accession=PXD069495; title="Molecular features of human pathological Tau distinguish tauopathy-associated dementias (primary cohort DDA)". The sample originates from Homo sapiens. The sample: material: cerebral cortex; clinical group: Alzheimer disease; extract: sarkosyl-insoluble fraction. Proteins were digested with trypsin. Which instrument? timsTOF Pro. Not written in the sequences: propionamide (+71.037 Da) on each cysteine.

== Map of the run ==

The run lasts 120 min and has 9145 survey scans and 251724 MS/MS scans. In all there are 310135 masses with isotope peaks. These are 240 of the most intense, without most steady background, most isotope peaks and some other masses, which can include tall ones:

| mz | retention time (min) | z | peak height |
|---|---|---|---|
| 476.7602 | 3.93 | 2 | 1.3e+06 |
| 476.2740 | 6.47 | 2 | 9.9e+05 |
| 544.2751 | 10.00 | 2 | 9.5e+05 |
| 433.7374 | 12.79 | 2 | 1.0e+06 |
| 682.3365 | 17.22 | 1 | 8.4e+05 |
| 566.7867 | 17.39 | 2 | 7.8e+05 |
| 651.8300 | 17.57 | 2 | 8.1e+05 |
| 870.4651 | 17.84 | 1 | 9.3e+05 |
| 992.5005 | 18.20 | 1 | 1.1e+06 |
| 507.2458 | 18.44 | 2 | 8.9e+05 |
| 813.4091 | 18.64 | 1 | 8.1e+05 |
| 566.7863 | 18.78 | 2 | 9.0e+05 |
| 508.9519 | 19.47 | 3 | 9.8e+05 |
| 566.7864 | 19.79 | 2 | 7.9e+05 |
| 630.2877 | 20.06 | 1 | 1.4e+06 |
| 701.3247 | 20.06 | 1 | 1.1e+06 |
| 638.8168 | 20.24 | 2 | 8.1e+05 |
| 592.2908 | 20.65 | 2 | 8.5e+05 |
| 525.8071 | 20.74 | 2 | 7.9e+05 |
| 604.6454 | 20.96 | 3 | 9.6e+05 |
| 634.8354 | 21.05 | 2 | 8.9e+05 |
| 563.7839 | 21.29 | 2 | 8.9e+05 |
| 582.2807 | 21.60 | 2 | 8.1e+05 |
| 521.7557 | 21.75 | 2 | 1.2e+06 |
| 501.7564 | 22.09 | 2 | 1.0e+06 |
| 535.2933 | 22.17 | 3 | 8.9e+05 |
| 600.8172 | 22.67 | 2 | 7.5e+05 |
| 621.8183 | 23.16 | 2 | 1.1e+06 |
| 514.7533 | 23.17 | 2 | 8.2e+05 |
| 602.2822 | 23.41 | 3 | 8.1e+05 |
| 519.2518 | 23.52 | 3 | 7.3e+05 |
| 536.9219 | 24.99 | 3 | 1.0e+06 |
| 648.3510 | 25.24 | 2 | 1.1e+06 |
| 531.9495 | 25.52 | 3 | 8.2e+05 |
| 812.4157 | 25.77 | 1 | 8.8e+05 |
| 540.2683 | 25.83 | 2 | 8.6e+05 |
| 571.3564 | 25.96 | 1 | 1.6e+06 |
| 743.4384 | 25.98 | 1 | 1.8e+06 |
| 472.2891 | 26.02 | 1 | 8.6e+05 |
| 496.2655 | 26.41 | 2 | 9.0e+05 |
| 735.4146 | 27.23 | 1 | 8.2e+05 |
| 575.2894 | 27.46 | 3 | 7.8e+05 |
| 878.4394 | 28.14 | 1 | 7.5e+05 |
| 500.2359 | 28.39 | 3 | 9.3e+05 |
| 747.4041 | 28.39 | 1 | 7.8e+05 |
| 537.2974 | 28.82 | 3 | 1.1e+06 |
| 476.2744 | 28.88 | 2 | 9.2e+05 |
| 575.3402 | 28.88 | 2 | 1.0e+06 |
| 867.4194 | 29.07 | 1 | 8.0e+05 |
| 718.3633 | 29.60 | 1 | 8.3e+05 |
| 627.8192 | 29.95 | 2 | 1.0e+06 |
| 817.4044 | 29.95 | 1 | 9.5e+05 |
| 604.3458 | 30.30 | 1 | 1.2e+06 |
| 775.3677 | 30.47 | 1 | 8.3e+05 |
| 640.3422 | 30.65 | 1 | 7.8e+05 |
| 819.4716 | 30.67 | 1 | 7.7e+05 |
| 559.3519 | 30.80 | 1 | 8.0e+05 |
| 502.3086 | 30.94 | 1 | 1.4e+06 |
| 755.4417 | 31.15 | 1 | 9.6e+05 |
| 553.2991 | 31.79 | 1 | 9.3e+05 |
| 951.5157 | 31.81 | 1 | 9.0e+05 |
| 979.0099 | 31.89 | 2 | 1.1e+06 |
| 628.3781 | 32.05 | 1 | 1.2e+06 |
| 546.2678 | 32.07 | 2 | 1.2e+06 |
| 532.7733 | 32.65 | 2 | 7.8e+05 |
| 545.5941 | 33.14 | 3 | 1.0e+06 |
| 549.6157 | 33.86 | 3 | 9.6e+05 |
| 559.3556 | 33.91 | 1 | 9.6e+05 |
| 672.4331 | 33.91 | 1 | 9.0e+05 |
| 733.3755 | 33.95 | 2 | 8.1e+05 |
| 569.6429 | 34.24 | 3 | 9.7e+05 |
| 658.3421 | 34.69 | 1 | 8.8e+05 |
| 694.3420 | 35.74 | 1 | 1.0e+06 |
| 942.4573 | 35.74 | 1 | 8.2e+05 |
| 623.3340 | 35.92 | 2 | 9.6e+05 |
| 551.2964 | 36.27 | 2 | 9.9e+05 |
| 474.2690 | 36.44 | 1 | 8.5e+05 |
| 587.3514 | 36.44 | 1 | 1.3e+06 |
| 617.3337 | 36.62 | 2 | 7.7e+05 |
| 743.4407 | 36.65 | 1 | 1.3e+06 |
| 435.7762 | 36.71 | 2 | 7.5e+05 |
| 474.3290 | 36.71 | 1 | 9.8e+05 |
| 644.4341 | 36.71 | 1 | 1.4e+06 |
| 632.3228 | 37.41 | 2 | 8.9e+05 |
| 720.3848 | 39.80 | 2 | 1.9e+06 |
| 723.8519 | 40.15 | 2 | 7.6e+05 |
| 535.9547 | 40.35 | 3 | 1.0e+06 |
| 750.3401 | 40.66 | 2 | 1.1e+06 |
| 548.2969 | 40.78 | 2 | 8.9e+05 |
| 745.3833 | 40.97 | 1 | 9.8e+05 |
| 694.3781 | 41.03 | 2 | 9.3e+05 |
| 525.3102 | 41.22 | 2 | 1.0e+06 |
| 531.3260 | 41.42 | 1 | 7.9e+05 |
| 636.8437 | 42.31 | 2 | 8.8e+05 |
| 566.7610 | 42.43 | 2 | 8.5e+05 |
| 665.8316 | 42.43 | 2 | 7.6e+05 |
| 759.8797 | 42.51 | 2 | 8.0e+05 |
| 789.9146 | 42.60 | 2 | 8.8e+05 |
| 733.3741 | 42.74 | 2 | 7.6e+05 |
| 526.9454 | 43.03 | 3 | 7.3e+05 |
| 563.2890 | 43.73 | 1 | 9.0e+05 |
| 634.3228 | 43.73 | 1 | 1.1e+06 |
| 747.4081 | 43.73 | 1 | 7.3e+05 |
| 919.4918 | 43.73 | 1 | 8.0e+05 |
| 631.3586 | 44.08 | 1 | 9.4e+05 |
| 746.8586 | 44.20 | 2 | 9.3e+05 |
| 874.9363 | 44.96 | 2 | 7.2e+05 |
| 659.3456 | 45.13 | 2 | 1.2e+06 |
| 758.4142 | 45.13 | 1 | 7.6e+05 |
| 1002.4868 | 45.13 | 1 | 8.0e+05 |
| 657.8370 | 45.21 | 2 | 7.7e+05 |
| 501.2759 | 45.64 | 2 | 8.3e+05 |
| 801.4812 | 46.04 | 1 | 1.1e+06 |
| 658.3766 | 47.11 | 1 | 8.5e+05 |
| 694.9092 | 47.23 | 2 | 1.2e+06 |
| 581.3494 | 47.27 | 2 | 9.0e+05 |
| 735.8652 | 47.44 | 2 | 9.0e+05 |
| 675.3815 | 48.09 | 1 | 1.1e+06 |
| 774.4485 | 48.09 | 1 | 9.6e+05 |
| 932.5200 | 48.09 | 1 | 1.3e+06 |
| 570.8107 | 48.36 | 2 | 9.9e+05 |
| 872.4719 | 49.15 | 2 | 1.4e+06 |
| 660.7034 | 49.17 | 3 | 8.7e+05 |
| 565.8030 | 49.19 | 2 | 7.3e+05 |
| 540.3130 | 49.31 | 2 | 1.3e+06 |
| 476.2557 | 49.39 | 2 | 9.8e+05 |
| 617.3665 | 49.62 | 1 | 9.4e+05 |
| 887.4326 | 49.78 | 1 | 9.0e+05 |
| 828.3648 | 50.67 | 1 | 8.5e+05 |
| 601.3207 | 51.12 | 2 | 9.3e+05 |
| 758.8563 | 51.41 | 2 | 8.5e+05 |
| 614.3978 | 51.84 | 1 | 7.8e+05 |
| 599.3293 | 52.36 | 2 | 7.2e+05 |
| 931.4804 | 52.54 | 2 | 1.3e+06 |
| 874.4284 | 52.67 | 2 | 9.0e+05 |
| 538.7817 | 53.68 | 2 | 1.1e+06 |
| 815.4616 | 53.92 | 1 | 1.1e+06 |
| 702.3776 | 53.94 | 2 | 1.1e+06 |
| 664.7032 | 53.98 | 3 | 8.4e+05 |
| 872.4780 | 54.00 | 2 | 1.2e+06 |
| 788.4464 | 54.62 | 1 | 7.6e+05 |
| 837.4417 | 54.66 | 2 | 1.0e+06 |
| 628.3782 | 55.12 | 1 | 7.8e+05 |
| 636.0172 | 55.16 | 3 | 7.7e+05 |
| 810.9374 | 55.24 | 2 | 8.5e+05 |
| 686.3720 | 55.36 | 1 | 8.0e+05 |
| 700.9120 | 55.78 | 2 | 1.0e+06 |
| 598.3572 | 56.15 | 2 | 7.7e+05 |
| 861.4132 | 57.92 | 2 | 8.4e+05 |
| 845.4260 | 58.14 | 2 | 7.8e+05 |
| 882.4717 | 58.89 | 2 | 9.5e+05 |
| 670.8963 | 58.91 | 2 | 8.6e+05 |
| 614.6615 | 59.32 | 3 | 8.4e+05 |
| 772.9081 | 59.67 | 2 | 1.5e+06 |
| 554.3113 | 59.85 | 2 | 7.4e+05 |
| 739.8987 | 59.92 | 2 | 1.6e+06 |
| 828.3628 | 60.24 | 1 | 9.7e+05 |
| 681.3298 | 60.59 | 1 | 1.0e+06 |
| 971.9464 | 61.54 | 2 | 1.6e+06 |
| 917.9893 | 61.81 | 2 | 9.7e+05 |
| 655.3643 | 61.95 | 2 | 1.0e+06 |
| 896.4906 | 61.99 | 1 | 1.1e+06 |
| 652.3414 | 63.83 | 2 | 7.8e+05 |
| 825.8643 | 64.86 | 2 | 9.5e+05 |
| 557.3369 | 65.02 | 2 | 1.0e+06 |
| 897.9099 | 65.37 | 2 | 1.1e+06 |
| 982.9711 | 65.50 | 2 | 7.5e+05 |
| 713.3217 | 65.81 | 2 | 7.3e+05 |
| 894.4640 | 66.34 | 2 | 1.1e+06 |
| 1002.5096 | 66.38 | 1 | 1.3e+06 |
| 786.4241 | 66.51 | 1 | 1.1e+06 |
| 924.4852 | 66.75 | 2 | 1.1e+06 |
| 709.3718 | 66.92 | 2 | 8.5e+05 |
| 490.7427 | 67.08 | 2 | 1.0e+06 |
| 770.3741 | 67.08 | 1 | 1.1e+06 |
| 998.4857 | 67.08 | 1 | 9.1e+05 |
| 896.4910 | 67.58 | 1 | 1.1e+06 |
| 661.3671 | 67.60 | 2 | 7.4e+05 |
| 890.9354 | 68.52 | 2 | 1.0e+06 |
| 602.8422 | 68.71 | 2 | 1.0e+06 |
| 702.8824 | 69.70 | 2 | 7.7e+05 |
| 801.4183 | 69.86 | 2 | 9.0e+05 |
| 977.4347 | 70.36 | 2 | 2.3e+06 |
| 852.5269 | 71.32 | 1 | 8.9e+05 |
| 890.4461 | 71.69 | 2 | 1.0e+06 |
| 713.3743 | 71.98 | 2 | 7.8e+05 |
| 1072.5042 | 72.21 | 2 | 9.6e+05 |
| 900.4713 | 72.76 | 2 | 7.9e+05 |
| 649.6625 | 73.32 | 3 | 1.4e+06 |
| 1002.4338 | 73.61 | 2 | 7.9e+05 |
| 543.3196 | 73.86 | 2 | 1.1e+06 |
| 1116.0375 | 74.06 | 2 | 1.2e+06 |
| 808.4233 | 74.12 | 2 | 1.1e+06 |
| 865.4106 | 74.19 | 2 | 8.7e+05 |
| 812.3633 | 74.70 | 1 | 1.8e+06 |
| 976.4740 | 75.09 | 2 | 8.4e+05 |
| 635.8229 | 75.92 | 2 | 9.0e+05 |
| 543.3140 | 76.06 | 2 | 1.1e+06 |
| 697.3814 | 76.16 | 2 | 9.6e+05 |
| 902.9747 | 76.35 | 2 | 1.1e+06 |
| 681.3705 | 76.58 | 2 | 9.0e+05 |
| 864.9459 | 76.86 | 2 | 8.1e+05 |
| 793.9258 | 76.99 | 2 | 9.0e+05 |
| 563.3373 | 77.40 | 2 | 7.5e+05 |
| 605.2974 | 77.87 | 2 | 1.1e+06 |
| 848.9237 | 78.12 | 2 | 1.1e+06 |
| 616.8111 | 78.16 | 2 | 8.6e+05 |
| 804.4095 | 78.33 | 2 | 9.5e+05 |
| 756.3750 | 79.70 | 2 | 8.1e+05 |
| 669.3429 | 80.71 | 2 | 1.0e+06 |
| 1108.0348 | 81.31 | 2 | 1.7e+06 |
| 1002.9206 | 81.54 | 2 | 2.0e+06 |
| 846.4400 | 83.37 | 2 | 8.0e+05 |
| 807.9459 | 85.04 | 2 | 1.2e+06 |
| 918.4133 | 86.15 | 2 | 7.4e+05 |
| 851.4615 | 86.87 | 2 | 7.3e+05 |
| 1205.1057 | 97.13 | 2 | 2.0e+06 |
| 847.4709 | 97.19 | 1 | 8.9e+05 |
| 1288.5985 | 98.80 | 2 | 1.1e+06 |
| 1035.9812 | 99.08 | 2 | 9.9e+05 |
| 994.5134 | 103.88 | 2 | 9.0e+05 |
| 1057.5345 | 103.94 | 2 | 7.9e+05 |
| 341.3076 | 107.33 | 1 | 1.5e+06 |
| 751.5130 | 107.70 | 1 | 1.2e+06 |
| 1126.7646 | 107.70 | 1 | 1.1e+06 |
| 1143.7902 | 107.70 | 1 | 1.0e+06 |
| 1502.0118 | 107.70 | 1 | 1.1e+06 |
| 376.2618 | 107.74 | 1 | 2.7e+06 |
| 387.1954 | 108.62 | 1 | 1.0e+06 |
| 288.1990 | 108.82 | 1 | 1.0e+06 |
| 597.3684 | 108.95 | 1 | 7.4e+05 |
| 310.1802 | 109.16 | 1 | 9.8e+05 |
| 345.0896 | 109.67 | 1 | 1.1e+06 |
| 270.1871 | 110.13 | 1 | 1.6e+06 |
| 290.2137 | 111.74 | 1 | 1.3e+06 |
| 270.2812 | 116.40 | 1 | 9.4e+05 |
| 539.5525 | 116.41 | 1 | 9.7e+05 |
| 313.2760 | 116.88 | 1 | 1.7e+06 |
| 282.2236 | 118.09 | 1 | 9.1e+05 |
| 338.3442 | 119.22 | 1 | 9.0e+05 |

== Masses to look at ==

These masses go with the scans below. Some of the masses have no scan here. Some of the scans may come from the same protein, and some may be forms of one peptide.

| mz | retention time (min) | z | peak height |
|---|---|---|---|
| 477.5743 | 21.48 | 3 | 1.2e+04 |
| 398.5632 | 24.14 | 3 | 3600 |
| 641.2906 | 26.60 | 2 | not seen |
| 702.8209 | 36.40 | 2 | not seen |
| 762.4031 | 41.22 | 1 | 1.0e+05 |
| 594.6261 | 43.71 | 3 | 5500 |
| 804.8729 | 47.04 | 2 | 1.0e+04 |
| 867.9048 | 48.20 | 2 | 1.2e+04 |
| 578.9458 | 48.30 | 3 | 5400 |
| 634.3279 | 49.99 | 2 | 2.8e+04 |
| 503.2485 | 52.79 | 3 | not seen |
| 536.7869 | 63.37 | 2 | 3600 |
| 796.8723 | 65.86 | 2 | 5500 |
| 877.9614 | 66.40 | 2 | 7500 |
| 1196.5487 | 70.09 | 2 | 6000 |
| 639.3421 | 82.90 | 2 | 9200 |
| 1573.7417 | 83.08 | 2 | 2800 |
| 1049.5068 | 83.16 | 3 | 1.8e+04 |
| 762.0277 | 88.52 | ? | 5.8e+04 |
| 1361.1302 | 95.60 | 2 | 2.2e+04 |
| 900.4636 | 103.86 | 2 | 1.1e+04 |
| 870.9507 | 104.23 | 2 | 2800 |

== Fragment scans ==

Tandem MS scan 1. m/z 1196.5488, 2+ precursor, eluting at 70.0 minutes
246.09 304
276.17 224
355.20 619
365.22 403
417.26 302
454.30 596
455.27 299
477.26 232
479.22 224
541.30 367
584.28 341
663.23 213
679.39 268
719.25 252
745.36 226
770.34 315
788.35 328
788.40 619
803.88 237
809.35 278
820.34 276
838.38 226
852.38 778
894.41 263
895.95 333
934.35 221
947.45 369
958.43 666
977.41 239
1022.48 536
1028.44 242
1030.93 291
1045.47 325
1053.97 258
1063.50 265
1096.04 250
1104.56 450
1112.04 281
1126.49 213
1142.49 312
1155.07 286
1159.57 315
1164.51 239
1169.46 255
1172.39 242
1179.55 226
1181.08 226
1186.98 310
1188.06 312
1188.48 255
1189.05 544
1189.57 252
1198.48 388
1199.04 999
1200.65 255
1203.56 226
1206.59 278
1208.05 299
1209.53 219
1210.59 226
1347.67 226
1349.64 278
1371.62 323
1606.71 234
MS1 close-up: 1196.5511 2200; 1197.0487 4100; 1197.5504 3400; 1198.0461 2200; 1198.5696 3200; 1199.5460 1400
Peptide candidates:
- APVSVSCGGESPLDGICLSESDK	90%
Annotation: 852.38 -> y7, 1022.48 -> y9, 1347.67 -> y12, 355.20 -> b4, 541.30 -> b6, 958.43 -> b10, 1045.47 -> b11, 1142.49 -> b12, 947.45 -> y8-H2O, 1053.97 -> y20-H2O²⁺, 1188.06 -> parent-NH3²⁺

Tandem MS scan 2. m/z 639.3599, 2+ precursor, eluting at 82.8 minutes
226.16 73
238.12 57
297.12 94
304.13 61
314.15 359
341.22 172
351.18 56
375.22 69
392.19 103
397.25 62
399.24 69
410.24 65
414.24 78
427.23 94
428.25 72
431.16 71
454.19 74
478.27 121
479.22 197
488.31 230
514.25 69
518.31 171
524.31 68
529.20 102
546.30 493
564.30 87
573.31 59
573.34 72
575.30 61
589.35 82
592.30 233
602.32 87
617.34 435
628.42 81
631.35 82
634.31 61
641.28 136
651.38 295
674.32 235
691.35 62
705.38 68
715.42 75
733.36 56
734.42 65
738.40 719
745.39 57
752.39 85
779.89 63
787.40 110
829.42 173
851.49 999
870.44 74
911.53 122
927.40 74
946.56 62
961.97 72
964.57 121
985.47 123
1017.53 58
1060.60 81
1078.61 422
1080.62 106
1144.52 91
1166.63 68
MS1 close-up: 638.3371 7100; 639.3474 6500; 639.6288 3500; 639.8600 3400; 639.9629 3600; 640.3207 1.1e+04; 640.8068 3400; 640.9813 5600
Peptide candidates:
- AQNILSYLDLK	99%
Annotation: 375.22 -> y3, 488.31 -> y4, 651.38 -> y5, 738.40 -> y6, 851.49 -> y7, 964.57 -> y8, 1078.61 -> y9, 314.15 -> b3, 427.23 -> b4, 946.56 -> y8-H2O, 1060.60 -> y9-H2O, 297.12 -> b3-NH3, 399.24 -> a4, 341.22 -> NIL internal, 428.25 -> NILS internal

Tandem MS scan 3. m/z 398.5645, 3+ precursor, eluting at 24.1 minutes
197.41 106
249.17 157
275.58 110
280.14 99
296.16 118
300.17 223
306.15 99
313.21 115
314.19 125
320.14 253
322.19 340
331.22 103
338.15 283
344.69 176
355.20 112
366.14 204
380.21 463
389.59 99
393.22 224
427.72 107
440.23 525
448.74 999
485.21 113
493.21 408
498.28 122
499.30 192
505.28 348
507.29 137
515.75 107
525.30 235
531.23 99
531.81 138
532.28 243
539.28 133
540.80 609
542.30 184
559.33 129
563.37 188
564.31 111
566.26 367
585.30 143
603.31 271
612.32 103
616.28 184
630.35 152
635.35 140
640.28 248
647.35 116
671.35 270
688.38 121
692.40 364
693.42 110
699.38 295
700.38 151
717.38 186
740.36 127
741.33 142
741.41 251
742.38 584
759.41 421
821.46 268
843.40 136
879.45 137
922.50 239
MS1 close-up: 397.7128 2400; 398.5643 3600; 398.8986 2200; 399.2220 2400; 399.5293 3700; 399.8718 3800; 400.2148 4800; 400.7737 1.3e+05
Peptide candidates:
- IALHAELDRR	99%
Annotation: 331.22 -> y2, 559.33 -> y4, 688.38 -> y5, 344.69 -> y5²⁺, 759.41 -> y6, 380.21 -> y6²⁺, 448.74 -> y7²⁺, 505.28 -> y8²⁺, 540.80 -> y9²⁺, 635.35 -> b6, 313.21 -> y2-H2O, 314.19 -> y2-NH3, 542.30 -> y4-NH3, 671.35 -> y5-NH3, 741.41 -> y6-H2O, 742.38 -> y6-NH3, 879.45 -> y7-NH3, 440.23 -> y7-NH3²⁺, 532.28 -> y9-NH3²⁺, 320.14 -> HAE-H2O internal, 322.19 -> ALH internal, 338.15 -> HAE internal, 393.22 -> ALHA internal

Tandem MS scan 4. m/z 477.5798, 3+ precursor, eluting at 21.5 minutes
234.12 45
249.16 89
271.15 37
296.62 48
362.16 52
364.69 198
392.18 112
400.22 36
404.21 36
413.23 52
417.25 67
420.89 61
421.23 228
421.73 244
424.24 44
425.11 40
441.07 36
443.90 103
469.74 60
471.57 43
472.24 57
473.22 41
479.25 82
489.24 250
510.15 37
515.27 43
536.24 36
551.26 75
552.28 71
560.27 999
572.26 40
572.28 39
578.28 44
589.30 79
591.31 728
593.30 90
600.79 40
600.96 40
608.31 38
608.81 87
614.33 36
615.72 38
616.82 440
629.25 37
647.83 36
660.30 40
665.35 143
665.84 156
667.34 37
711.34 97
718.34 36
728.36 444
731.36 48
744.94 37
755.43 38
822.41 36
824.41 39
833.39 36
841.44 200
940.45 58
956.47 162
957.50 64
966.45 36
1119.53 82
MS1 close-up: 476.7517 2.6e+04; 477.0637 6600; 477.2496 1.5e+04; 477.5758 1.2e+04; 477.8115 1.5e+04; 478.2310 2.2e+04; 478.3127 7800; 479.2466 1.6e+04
Peptide candidates:
- TPIYDLHCNKR	99%
Annotation: 591.31 -> y4, 728.36 -> y5, 364.69 -> y5²⁺, 841.44 -> y6, 421.23 -> y6²⁺, 956.47 -> y7, 1119.53 -> y8, 560.27 -> y8²⁺, 616.82 -> y9²⁺, 665.35 -> y10²⁺, 443.90 -> y10³⁺, 711.34 -> y5-NH3, 824.41 -> y6-NH3, 469.74 -> y7-H2O²⁺, 551.26 -> y8-H2O²⁺, 392.18 -> IYD internal, 489.24 -> PIYD internal, 421.73 -> y6²⁺+i

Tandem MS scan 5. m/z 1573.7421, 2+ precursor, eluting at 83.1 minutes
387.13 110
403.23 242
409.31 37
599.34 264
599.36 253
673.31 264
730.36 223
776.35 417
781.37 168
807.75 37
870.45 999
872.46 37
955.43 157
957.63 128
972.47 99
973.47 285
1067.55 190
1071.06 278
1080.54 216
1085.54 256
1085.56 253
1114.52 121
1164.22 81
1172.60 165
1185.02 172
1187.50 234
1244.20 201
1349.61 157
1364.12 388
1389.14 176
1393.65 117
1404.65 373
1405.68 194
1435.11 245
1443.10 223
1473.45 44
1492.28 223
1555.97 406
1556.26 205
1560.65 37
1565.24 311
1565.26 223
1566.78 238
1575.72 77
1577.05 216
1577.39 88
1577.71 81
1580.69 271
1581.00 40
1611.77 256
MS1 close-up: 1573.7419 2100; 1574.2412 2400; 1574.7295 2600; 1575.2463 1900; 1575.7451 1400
Peptide candidates:
- LQETSNWLLSQQQADGSFQDPCPVLDR	90%
Annotation: 403.23 -> y3, 599.36 -> y5, 870.45 -> y7, 1404.65 -> y12, 673.31 -> b6, 972.47 -> b8, 1085.56 -> b9, 1172.60 -> b10, 1067.55 -> b9-H2O, 1565.24 -> parent-NH3²⁺, 387.13 -> DPC internal

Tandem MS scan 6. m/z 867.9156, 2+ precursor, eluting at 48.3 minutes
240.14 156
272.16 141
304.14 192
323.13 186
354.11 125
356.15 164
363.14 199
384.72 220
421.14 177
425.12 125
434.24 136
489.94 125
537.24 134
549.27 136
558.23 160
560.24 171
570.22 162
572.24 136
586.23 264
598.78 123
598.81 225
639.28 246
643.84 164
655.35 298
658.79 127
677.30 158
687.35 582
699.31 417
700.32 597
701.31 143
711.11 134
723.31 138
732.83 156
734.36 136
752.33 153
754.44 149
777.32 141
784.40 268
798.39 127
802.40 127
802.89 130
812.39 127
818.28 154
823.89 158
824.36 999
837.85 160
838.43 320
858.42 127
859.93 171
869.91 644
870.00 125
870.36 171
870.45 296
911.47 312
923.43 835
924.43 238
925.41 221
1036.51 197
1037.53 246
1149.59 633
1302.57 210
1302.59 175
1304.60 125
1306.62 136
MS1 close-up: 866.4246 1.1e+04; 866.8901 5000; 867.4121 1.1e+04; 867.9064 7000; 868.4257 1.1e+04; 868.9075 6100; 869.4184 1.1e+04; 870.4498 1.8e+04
Peptide candidates:
- MTESHLLVTCDCLK	99%
Annotation: 434.24 -> y3, 549.27 -> y4, 723.31 -> y5, 824.36 -> y6, 923.43 -> y7, 1036.51 -> y8, 1149.59 -> y9, 643.84 -> y10²⁺, 687.35 -> y11²⁺, 802.40 -> y13²⁺, 586.23 -> b5, 699.31 -> b6, 812.39 -> b7, 911.47 -> b8, 558.23 -> a5, 784.40 -> a7

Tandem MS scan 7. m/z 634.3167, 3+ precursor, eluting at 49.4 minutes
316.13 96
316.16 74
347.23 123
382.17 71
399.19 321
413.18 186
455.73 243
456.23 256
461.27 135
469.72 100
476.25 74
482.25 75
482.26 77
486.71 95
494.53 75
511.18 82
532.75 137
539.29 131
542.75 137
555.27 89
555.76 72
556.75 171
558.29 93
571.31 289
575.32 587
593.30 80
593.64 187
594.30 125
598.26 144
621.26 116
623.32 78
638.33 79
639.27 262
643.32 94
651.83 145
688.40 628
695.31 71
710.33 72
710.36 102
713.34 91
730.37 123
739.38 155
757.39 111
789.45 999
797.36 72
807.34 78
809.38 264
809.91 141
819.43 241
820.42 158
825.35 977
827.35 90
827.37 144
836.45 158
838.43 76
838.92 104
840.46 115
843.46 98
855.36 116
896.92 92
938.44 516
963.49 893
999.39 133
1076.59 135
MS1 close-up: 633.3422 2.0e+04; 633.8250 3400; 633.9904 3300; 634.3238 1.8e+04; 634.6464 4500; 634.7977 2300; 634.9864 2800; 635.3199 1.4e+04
Peptide candidates:
- KDHEEWICTINNISK	99%
Annotation: 347.23 -> y3, 461.27 -> y4, 575.32 -> y5, 688.40 -> y6, 789.45 -> y7, 963.49 -> y8, 482.25 -> y8²⁺, 1076.59 -> y9, 639.27 -> b5, 825.35 -> b6, 413.18 -> b6²⁺, 938.44 -> b7, 469.72 -> b7²⁺, 556.75 -> b8²⁺, 558.29 -> y5-NH3, 623.32 -> y10-NH3²⁺, 621.26 -> b5-H2O, 807.34 -> b6-H2O, 598.26 -> b9-H2O²⁺, 797.36 -> a6, 316.13 -> EW internal, 511.18 -> DHEE internal

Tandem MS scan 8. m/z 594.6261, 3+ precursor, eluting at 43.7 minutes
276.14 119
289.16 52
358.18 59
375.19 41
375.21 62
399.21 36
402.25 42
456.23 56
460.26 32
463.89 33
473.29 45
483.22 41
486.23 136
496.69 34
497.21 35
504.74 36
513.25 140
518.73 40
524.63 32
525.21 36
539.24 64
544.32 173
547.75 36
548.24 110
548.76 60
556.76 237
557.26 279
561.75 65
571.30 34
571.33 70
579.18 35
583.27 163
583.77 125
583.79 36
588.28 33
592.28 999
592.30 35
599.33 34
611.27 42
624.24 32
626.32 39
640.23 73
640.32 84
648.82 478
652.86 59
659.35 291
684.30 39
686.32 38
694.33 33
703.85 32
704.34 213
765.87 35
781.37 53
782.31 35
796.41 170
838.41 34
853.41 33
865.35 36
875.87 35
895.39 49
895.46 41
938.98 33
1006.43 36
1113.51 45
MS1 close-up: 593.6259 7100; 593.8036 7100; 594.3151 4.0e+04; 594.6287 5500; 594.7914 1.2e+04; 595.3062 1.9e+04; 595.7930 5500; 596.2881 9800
Peptide candidates:
- [Glu->pyro-Glu]-EVFQIASNDHDAAINR	70%
Annotation: 289.16 -> y2, 402.25 -> y3, 473.29 -> y4, 544.32 -> y5, 659.35 -> y6, 796.41 -> y7, 456.23 -> y8²⁺, 513.25 -> y9²⁺, 556.76 -> y10²⁺, 592.28 -> y11²⁺, 648.82 -> y12²⁺, 358.18 -> b3, 486.23 -> b4, 599.33 -> b5, 547.75 -> y10-H2O²⁺, 548.24 -> y10-NH3²⁺, 583.27 -> y11-H2O²⁺, 583.77 -> y11-NH3²⁺, 640.32 -> y12-NH3²⁺, 703.85 -> y13-H2O²⁺, 704.34 -> y13-NH3²⁺, 853.41 -> b8-H2O, 611.27 -> b11-NH3²⁺, 571.33 -> a5, 276.14 -> FQ internal, 375.21 -> VFQ internal, 460.26 -> FQIA internal, 557.26 -> y10²⁺+i

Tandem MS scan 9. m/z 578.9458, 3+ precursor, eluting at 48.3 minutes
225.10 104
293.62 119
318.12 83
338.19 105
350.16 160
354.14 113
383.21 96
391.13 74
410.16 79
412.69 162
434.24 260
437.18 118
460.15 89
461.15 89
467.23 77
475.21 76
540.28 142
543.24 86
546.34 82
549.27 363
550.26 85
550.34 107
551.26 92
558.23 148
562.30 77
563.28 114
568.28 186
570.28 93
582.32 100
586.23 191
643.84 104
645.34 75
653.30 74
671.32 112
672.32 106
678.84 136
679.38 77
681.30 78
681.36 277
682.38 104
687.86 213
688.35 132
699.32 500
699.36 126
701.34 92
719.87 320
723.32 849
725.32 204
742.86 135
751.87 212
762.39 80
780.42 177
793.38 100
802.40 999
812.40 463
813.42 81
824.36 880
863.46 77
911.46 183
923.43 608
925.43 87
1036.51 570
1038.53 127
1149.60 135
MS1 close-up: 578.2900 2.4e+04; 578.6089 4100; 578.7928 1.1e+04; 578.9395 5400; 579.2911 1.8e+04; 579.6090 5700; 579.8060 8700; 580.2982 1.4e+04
Same neutral mass as scan 6, at another charge and at about the same time. The peaks in common include scan 6's y4, y5, y6, y7, y8, y9, y10²⁺ and y13²⁺.
Peptide candidates:
- MTESHLLVTCDCLK	99%
Annotation: 434.24 -> y3, 549.27 -> y4, 723.32 -> y5, 824.36 -> y6, 412.69 -> y6²⁺, 923.43 -> y7, 1036.51 -> y8, 1149.60 -> y9, 643.84 -> y10²⁺, 751.87 -> y12²⁺, 802.40 -> y13²⁺, 586.23 -> b5, 293.62 -> b5²⁺, 699.32 -> b6, 350.16 -> b6²⁺, 812.40 -> b7, 911.46 -> b8, 678.84 -> y11-NH3²⁺, 742.86 -> y12-H2O²⁺, 793.38 -> y13-H2O²⁺, 681.30 -> b6-H2O, 558.23 -> a5, 225.10 -> SH internal, 391.13 -> TCD internal

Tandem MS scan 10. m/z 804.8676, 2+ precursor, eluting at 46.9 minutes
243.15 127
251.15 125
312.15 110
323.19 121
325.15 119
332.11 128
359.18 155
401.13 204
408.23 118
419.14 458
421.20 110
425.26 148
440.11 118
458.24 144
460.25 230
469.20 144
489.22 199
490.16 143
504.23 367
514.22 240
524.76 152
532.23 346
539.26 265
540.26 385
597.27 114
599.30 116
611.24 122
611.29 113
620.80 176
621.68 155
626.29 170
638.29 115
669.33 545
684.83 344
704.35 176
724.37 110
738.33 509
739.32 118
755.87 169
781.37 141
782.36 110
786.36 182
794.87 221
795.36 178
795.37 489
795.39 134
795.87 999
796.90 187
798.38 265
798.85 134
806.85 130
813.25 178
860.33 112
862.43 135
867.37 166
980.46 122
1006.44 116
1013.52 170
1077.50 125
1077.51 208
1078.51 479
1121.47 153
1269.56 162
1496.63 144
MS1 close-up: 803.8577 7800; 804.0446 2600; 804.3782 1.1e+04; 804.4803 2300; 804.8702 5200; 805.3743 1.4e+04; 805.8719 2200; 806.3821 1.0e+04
Peptide candidates:
- ISDDTPLEMM[Oxidation]TSPR	45%
- ISDDTPLEM[Oxidation]MTSPR	40%
The site of the modification is ambiguous.
Annotation, assuming the first: 460.25 -> y4, 738.33 -> y6, 867.37 -> y7, 980.46 -> y8, 1077.51 -> y9, 539.26 -> y9²⁺, 532.23 -> b5, 1013.52 -> y9-CH4SO, 638.29 -> y11-H2O²⁺, 739.32 -> y13-H2O²⁺, 514.22 -> b5-H2O, 504.23 -> a5, 795.87 -> parent-H2O²⁺, 332.11 -> DDT internal, 419.14 -> SDDT internal

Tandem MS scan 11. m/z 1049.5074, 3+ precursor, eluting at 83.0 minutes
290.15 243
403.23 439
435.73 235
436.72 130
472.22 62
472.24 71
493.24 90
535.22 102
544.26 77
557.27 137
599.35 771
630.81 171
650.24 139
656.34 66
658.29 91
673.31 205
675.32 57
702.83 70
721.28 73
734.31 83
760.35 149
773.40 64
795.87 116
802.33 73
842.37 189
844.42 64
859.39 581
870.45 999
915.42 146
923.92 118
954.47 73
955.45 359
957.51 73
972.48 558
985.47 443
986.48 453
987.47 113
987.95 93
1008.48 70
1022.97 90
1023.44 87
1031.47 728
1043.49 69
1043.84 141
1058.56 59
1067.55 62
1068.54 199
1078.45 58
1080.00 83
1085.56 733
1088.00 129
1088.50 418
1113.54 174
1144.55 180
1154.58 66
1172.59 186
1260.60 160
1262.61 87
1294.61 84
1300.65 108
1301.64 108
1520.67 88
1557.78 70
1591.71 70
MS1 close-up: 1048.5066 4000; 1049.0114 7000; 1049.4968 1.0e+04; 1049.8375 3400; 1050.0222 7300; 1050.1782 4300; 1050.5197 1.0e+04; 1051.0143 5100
The same neutral mass as scan 5, in a different charge state and at about the same time. Recurring here: scan 5's b6, b8, b9, b10, y3, y5 and y7.
Peptide candidates:
- LQETSNWLLSQQQADGSFQDPCPVLDR	99%
Annotation: 290.15 -> y2, 403.23 -> y3, 599.35 -> y5, 773.40 -> y6, 870.45 -> y7, 435.73 -> y7²⁺, 985.47 -> y8, 493.24 -> y8²⁺, 1113.54 -> y9, 557.27 -> y9²⁺, 1260.60 -> y10, 630.81 -> y10²⁺, 702.83 -> y12²⁺, 760.35 -> y13²⁺, 795.87 -> y14²⁺, 923.92 -> y16²⁺, 987.95 -> y17²⁺, 1031.47 -> y18²⁺, 1088.00 -> y19²⁺, 1144.55 -> y20²⁺, 1294.61 -> y22²⁺, 472.24 -> b4, 673.31 -> b6, 859.39 -> b7, 972.48 -> b8, 1085.56 -> b9, 1172.59 -> b10, 1300.65 -> b11, 915.42 -> y16-NH3²⁺, 1022.97 -> y18-NH3²⁺, 842.37 -> b7-NH3, 954.47 -> b8-H2O, 955.45 -> b8-NH3, 1067.55 -> b9-H2O, 1068.54 -> b9-NH3, 1154.58 -> b10-H2O, 1043.49 -> parent-H2O³⁺, 1043.84 -> parent-NH3³⁺, 986.48 -> y8+i

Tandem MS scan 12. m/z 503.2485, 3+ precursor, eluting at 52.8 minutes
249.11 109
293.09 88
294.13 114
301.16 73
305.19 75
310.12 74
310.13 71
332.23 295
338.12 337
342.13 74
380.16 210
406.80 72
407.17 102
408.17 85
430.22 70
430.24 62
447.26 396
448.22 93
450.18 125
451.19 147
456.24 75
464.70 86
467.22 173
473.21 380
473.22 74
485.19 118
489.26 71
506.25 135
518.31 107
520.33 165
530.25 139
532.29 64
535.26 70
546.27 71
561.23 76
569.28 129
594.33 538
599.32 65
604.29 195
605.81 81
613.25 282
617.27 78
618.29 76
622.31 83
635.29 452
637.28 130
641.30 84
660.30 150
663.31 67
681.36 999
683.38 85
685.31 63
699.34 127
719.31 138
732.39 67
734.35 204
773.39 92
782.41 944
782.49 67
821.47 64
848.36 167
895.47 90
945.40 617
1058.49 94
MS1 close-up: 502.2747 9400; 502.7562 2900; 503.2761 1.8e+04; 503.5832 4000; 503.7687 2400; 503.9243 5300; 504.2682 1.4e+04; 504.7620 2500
Peptide candidates:
- YCFQITSFDGKK	99%
Annotation: 332.23 -> y3, 447.26 -> y4, 594.33 -> y5, 681.36 -> y6, 782.41 -> y7, 338.12 -> b2, 485.19 -> b3, 613.25 -> b4, 310.12 -> a2, 448.22 -> FDGK internal, 450.18 -> CFQ internal, 451.19 -> TSFD internal
Likely co-fragmented peptide: LGPLALPEDHYER, 3+, precursor 503.93. Ions: 467.22 -> y3, 604.29 -> y4, 719.31 -> y5, 848.36 -> y6, 945.40 -> y7, 1058.49 -> y8

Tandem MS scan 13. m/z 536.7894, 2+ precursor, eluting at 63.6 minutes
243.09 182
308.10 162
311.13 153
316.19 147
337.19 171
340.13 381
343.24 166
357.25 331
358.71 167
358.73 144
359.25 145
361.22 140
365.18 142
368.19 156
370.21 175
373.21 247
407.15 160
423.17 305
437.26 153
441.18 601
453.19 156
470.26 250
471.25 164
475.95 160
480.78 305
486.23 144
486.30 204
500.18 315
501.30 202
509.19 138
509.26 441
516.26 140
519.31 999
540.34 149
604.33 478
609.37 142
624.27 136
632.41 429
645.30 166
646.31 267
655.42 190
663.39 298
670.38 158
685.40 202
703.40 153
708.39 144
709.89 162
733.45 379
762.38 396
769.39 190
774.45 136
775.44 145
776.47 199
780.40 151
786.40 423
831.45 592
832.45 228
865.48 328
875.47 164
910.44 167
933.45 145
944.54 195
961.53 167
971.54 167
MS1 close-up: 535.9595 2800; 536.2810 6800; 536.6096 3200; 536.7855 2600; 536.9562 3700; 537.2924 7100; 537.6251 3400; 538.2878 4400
Peptide candidates:
- [Gln->pyro-Glu]-QPMTLGTITK	90%
Annotation: 519.31 -> y5, 632.41 -> y6, 733.45 -> y7, 961.53 -> y9, 340.13 -> b3, 441.18 -> b4, 343.24 -> y3-H2O, 501.30 -> y5-H2O, 358.71 -> y7-NH3²⁺, 423.17 -> b4-H2O, 316.19 -> TIT internal, 373.21 -> TLGT internal

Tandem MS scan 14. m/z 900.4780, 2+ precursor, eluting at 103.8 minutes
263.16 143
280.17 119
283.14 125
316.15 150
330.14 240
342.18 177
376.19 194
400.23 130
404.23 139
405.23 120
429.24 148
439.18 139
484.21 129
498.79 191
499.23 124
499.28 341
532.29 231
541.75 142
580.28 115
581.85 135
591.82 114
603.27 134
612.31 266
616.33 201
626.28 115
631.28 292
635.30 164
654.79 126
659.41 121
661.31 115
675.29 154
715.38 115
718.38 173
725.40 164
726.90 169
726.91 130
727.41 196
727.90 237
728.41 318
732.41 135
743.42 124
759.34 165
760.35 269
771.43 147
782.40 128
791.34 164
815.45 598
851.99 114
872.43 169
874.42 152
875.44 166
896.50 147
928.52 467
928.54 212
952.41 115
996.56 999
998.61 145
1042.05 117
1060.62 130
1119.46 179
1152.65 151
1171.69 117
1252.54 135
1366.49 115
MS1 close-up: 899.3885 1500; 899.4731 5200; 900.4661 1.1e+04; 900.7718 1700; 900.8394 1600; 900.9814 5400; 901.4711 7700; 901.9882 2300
Peptide candidates:
- [Acetyl]-AFSPWQILSPVQWAK	99%
Annotation: 404.23 -> y3, 532.29 -> y4, 728.41 -> y6, 815.45 -> y7, 928.52 -> y8, 726.90 -> y12²⁺, 631.28 -> b5, 759.34 -> b6, 872.43 -> b7, 1152.65 -> y10-NH3, 718.38 -> y12-NH3²⁺, 330.14 -> b3-H2O, 499.23 -> SPWQ internal, 727.41 -> y12²⁺+i, 727.90 -> y12²⁺+2i

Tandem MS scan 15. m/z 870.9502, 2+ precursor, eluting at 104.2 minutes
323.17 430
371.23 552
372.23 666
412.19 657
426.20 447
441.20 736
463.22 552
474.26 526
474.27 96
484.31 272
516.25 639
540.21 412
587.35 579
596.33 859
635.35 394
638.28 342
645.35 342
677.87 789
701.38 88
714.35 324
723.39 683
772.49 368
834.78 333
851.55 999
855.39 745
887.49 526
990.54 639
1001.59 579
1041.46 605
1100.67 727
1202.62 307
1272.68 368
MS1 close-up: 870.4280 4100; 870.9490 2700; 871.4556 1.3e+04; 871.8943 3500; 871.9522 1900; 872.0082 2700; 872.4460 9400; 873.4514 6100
Peptide candidates:
- [Gln->pyro-Glu]-QEEVCVIDALLADIR	90%
Annotation: 474.26 -> y4, 587.35 -> y5, 1272.68 -> y11, 855.39 -> b7, 1041.46 -> b9, 677.87 -> y12-NH3²⁺

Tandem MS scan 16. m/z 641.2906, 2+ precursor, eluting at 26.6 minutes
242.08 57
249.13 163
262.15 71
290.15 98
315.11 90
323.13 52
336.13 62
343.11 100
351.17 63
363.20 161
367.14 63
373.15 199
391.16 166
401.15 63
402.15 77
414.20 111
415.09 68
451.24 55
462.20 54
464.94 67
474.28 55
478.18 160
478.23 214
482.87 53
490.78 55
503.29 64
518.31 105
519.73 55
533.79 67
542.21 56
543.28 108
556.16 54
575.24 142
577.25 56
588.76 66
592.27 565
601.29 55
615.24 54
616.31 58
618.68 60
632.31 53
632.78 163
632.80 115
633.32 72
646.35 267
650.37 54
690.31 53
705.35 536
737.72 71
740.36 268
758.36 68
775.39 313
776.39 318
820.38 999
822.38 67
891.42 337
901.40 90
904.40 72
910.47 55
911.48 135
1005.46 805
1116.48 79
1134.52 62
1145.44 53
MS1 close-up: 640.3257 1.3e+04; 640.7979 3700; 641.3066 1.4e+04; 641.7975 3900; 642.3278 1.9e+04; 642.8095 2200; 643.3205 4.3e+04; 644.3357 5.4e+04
Peptide candidates:
- FENADLNDTSR	99%
Annotation: 262.15 -> y2, 363.20 -> y3, 478.23 -> y4, 592.27 -> y5, 705.35 -> y6, 820.38 -> y7, 891.42 -> y8, 1005.46 -> y9, 1134.52 -> y10, 391.16 -> b3, 462.20 -> b4, 690.31 -> b6, 575.24 -> y5-NH3, 1116.48 -> y10-H2O, 373.15 -> b3-H2O, 249.13 -> a2, 632.78 -> parent-NH3²⁺, 414.20 -> NADL internal

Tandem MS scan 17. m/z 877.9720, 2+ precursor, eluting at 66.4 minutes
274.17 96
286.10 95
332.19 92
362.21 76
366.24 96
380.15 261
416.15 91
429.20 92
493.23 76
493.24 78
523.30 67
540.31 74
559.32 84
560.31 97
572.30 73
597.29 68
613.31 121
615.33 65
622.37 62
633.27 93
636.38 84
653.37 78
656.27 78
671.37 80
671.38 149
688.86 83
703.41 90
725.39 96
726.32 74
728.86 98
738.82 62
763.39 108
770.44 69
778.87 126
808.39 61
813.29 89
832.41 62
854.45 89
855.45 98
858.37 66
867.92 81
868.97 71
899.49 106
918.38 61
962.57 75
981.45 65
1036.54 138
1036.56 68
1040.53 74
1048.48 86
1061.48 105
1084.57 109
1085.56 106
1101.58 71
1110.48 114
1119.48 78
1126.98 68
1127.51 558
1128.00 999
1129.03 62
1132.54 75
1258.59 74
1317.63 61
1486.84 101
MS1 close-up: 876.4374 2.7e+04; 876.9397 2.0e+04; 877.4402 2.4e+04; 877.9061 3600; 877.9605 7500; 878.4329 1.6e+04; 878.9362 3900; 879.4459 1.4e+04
Peptide candidates:
- SYEILLHEVPIEGQK	99%
Annotation: 332.19 -> y3, 671.37 -> y6, 770.44 -> y7, 899.49 -> y8, 1036.54 -> y9, 380.15 -> b3, 493.23 -> b4, 1084.57 -> b9, 653.37 -> y6-H2O, 1486.84 -> y13-H2O, 868.97 -> parent-H2O²⁺

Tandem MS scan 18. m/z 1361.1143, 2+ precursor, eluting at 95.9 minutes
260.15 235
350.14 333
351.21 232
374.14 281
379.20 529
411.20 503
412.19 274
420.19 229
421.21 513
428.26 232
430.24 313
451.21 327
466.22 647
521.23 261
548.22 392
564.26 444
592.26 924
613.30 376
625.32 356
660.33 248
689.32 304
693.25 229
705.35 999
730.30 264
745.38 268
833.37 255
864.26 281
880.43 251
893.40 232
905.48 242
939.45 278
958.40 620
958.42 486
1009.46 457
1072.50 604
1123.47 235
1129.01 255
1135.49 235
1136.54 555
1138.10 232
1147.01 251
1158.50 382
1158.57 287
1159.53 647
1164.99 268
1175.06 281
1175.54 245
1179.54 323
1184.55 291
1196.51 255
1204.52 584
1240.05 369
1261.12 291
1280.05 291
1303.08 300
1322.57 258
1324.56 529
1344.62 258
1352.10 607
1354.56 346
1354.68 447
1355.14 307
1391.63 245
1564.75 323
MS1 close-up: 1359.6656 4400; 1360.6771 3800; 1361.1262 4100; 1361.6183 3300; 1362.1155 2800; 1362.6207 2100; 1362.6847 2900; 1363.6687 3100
Peptide candidates:
- ELADYLCEDAQQLSLEDTFSTMK	90%
Annotation: 379.20 -> y3, 613.30 -> y5, 958.42 -> y8, 1147.01 -> y19²⁺, 1204.52 -> y20²⁺, 1240.05 -> y21²⁺, 592.26 -> b5, 705.35 -> b6, 1123.47 -> b9, 1322.57 -> b11, 564.26 -> a5, 1352.10 -> parent-H2O²⁺, 350.14 -> ADY internal

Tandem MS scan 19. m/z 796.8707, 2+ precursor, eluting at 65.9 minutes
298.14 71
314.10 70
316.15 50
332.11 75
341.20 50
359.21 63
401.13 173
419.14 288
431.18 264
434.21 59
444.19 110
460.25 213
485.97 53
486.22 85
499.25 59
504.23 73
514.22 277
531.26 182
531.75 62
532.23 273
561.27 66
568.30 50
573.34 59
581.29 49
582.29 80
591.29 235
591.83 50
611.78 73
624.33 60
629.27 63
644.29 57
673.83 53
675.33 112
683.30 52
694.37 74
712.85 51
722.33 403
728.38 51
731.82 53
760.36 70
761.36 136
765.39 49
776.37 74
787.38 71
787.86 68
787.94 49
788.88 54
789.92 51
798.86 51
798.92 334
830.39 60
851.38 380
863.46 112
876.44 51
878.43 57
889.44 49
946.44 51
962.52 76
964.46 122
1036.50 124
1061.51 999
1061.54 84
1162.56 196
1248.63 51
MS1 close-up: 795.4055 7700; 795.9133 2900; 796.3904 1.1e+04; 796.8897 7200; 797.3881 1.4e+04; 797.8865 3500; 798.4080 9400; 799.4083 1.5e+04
Peptide candidates:
- ISDDTPLEMMTSPR	99%
Annotation: 359.21 -> y3, 460.25 -> y4, 591.29 -> y5, 722.33 -> y6, 851.38 -> y7, 964.46 -> y8, 1061.51 -> y9, 531.26 -> y9²⁺, 1162.56 -> y10, 316.15 -> b3, 431.18 -> b4, 532.23 -> b5, 629.27 -> b6, 341.20 -> y3-H2O, 946.44 -> y8-H2O, 731.82 -> y13-NH3²⁺, 298.14 -> b3-H2O, 514.22 -> b5-H2O, 504.23 -> a5, 787.86 -> parent-H2O²⁺, 332.11 -> DDT internal, 419.14 -> SDDT internal

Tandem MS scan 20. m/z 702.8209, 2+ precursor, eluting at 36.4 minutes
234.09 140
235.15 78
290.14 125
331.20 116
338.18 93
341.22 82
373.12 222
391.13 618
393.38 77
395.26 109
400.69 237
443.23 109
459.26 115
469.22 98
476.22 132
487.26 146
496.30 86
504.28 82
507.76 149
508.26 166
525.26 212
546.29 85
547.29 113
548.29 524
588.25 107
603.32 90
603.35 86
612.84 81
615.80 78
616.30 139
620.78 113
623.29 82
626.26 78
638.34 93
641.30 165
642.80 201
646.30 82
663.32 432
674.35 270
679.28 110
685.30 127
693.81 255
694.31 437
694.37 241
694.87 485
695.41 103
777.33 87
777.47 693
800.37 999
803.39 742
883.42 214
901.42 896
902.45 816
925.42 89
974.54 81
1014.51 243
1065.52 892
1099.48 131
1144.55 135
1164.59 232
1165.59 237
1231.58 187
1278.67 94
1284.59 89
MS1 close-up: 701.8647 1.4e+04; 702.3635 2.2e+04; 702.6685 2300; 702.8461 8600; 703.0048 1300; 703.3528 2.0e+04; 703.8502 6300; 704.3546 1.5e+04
Peptide candidates:
- CSELTHDLEMR	99%
Annotation: 548.29 -> y4, 663.32 -> y5, 800.37 -> y6, 400.69 -> y6²⁺, 901.42 -> y7, 1014.51 -> y8, 507.76 -> y8²⁺, 615.80 -> y10²⁺, 391.13 -> b3, 1099.48 -> b9, 646.30 -> y5-NH3, 883.42 -> y7-H2O, 373.12 -> b3-H2O, 234.09 -> a2, 693.81 -> parent-H2O²⁺, 694.31 -> parent-NH3²⁺, 508.26 -> y8²⁺+i

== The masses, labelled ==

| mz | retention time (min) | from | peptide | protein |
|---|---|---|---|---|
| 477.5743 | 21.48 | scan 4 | TPIYDLHCNKR | BCAS3 |
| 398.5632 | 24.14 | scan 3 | IALHAELDRR | APPL1 |
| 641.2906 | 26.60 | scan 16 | FENADLNDTSR | BCAS3 |
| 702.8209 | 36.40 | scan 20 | CSELTHDLEMR | CCDC92B |
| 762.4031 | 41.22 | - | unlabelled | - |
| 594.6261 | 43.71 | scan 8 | [Glu->pyro-Glu]-EVFQIASNDHDAAINR (uncertain) | APPL1, if the peptide is right |
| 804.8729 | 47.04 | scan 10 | ISDDTPLEMM[Oxidation]TSPR (site uncertain) | BCAS3 |
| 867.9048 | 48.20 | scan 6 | MTESHLLVTCDCLK | APPL1 |
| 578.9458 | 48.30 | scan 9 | MTESHLLVTCDCLK | APPL1 |
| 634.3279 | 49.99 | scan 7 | KDHEEWICTINNISK | APPL1 |
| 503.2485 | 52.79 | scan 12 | YCFQITSFDGKK | APPL1 |
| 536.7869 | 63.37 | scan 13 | [Gln->pyro-Glu]-QPMTLGTITK | BCAS3 |
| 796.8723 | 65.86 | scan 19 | ISDDTPLEMMTSPR | BCAS3 |
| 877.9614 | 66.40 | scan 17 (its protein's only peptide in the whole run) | SYEILLHEVPIEGQK | KRIT1 (rests on one peptide) |
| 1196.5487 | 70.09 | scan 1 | APVSVSCGGESPLDGICLSESDK | TACC1 |
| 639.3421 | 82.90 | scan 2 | AQNILSYLDLK | BAG5 |
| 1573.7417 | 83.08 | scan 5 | LQETSNWLLSQQQADGSFQDPCPVLDR | C4A |
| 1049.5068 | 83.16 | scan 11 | LQETSNWLLSQQQADGSFQDPCPVLDR | C4A |
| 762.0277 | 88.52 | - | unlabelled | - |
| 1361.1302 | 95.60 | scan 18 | ELADYLCEDAQQLSLEDTFSTMK | INF2 |
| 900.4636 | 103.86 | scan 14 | [Acetyl]-AFSPWQILSPVQWAK | TACC1 |
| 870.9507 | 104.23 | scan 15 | [Gln->pyro-Glu]-QEEVCVIDALLADIR | INF2 |

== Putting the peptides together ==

- Scans 1 and 14: 2 peptides of Transforming acidic coiled-coil-containing protein 1 (TACC1, O75410). These scans cover residues 2-16 and 581-603 of its 805 residues.
- Scans 3, 6, 7, 9 and 12: 4 peptides of DCC-interacting protein 13-alpha (APPL1, Q9UKG1). These scans cover residues 340-351, 361-375, 540-553 and 625-634 of its 709 residues. Scan 8 may belong here too.
- Scans 4, 10, 13, 16 and 19: 4 peptides of BCAS3 microtubule associated cell migration factor (BCAS3, Q9H6U6). These scans cover residues 65-75, 185-195, 534-543 and 638-651 of its 928 residues.
- Scans 15 and 18: 2 peptides of Inverted formin-2 (INF2, Q27J81). These scans cover residues 892-914 and 967-981 of its 1249 residues.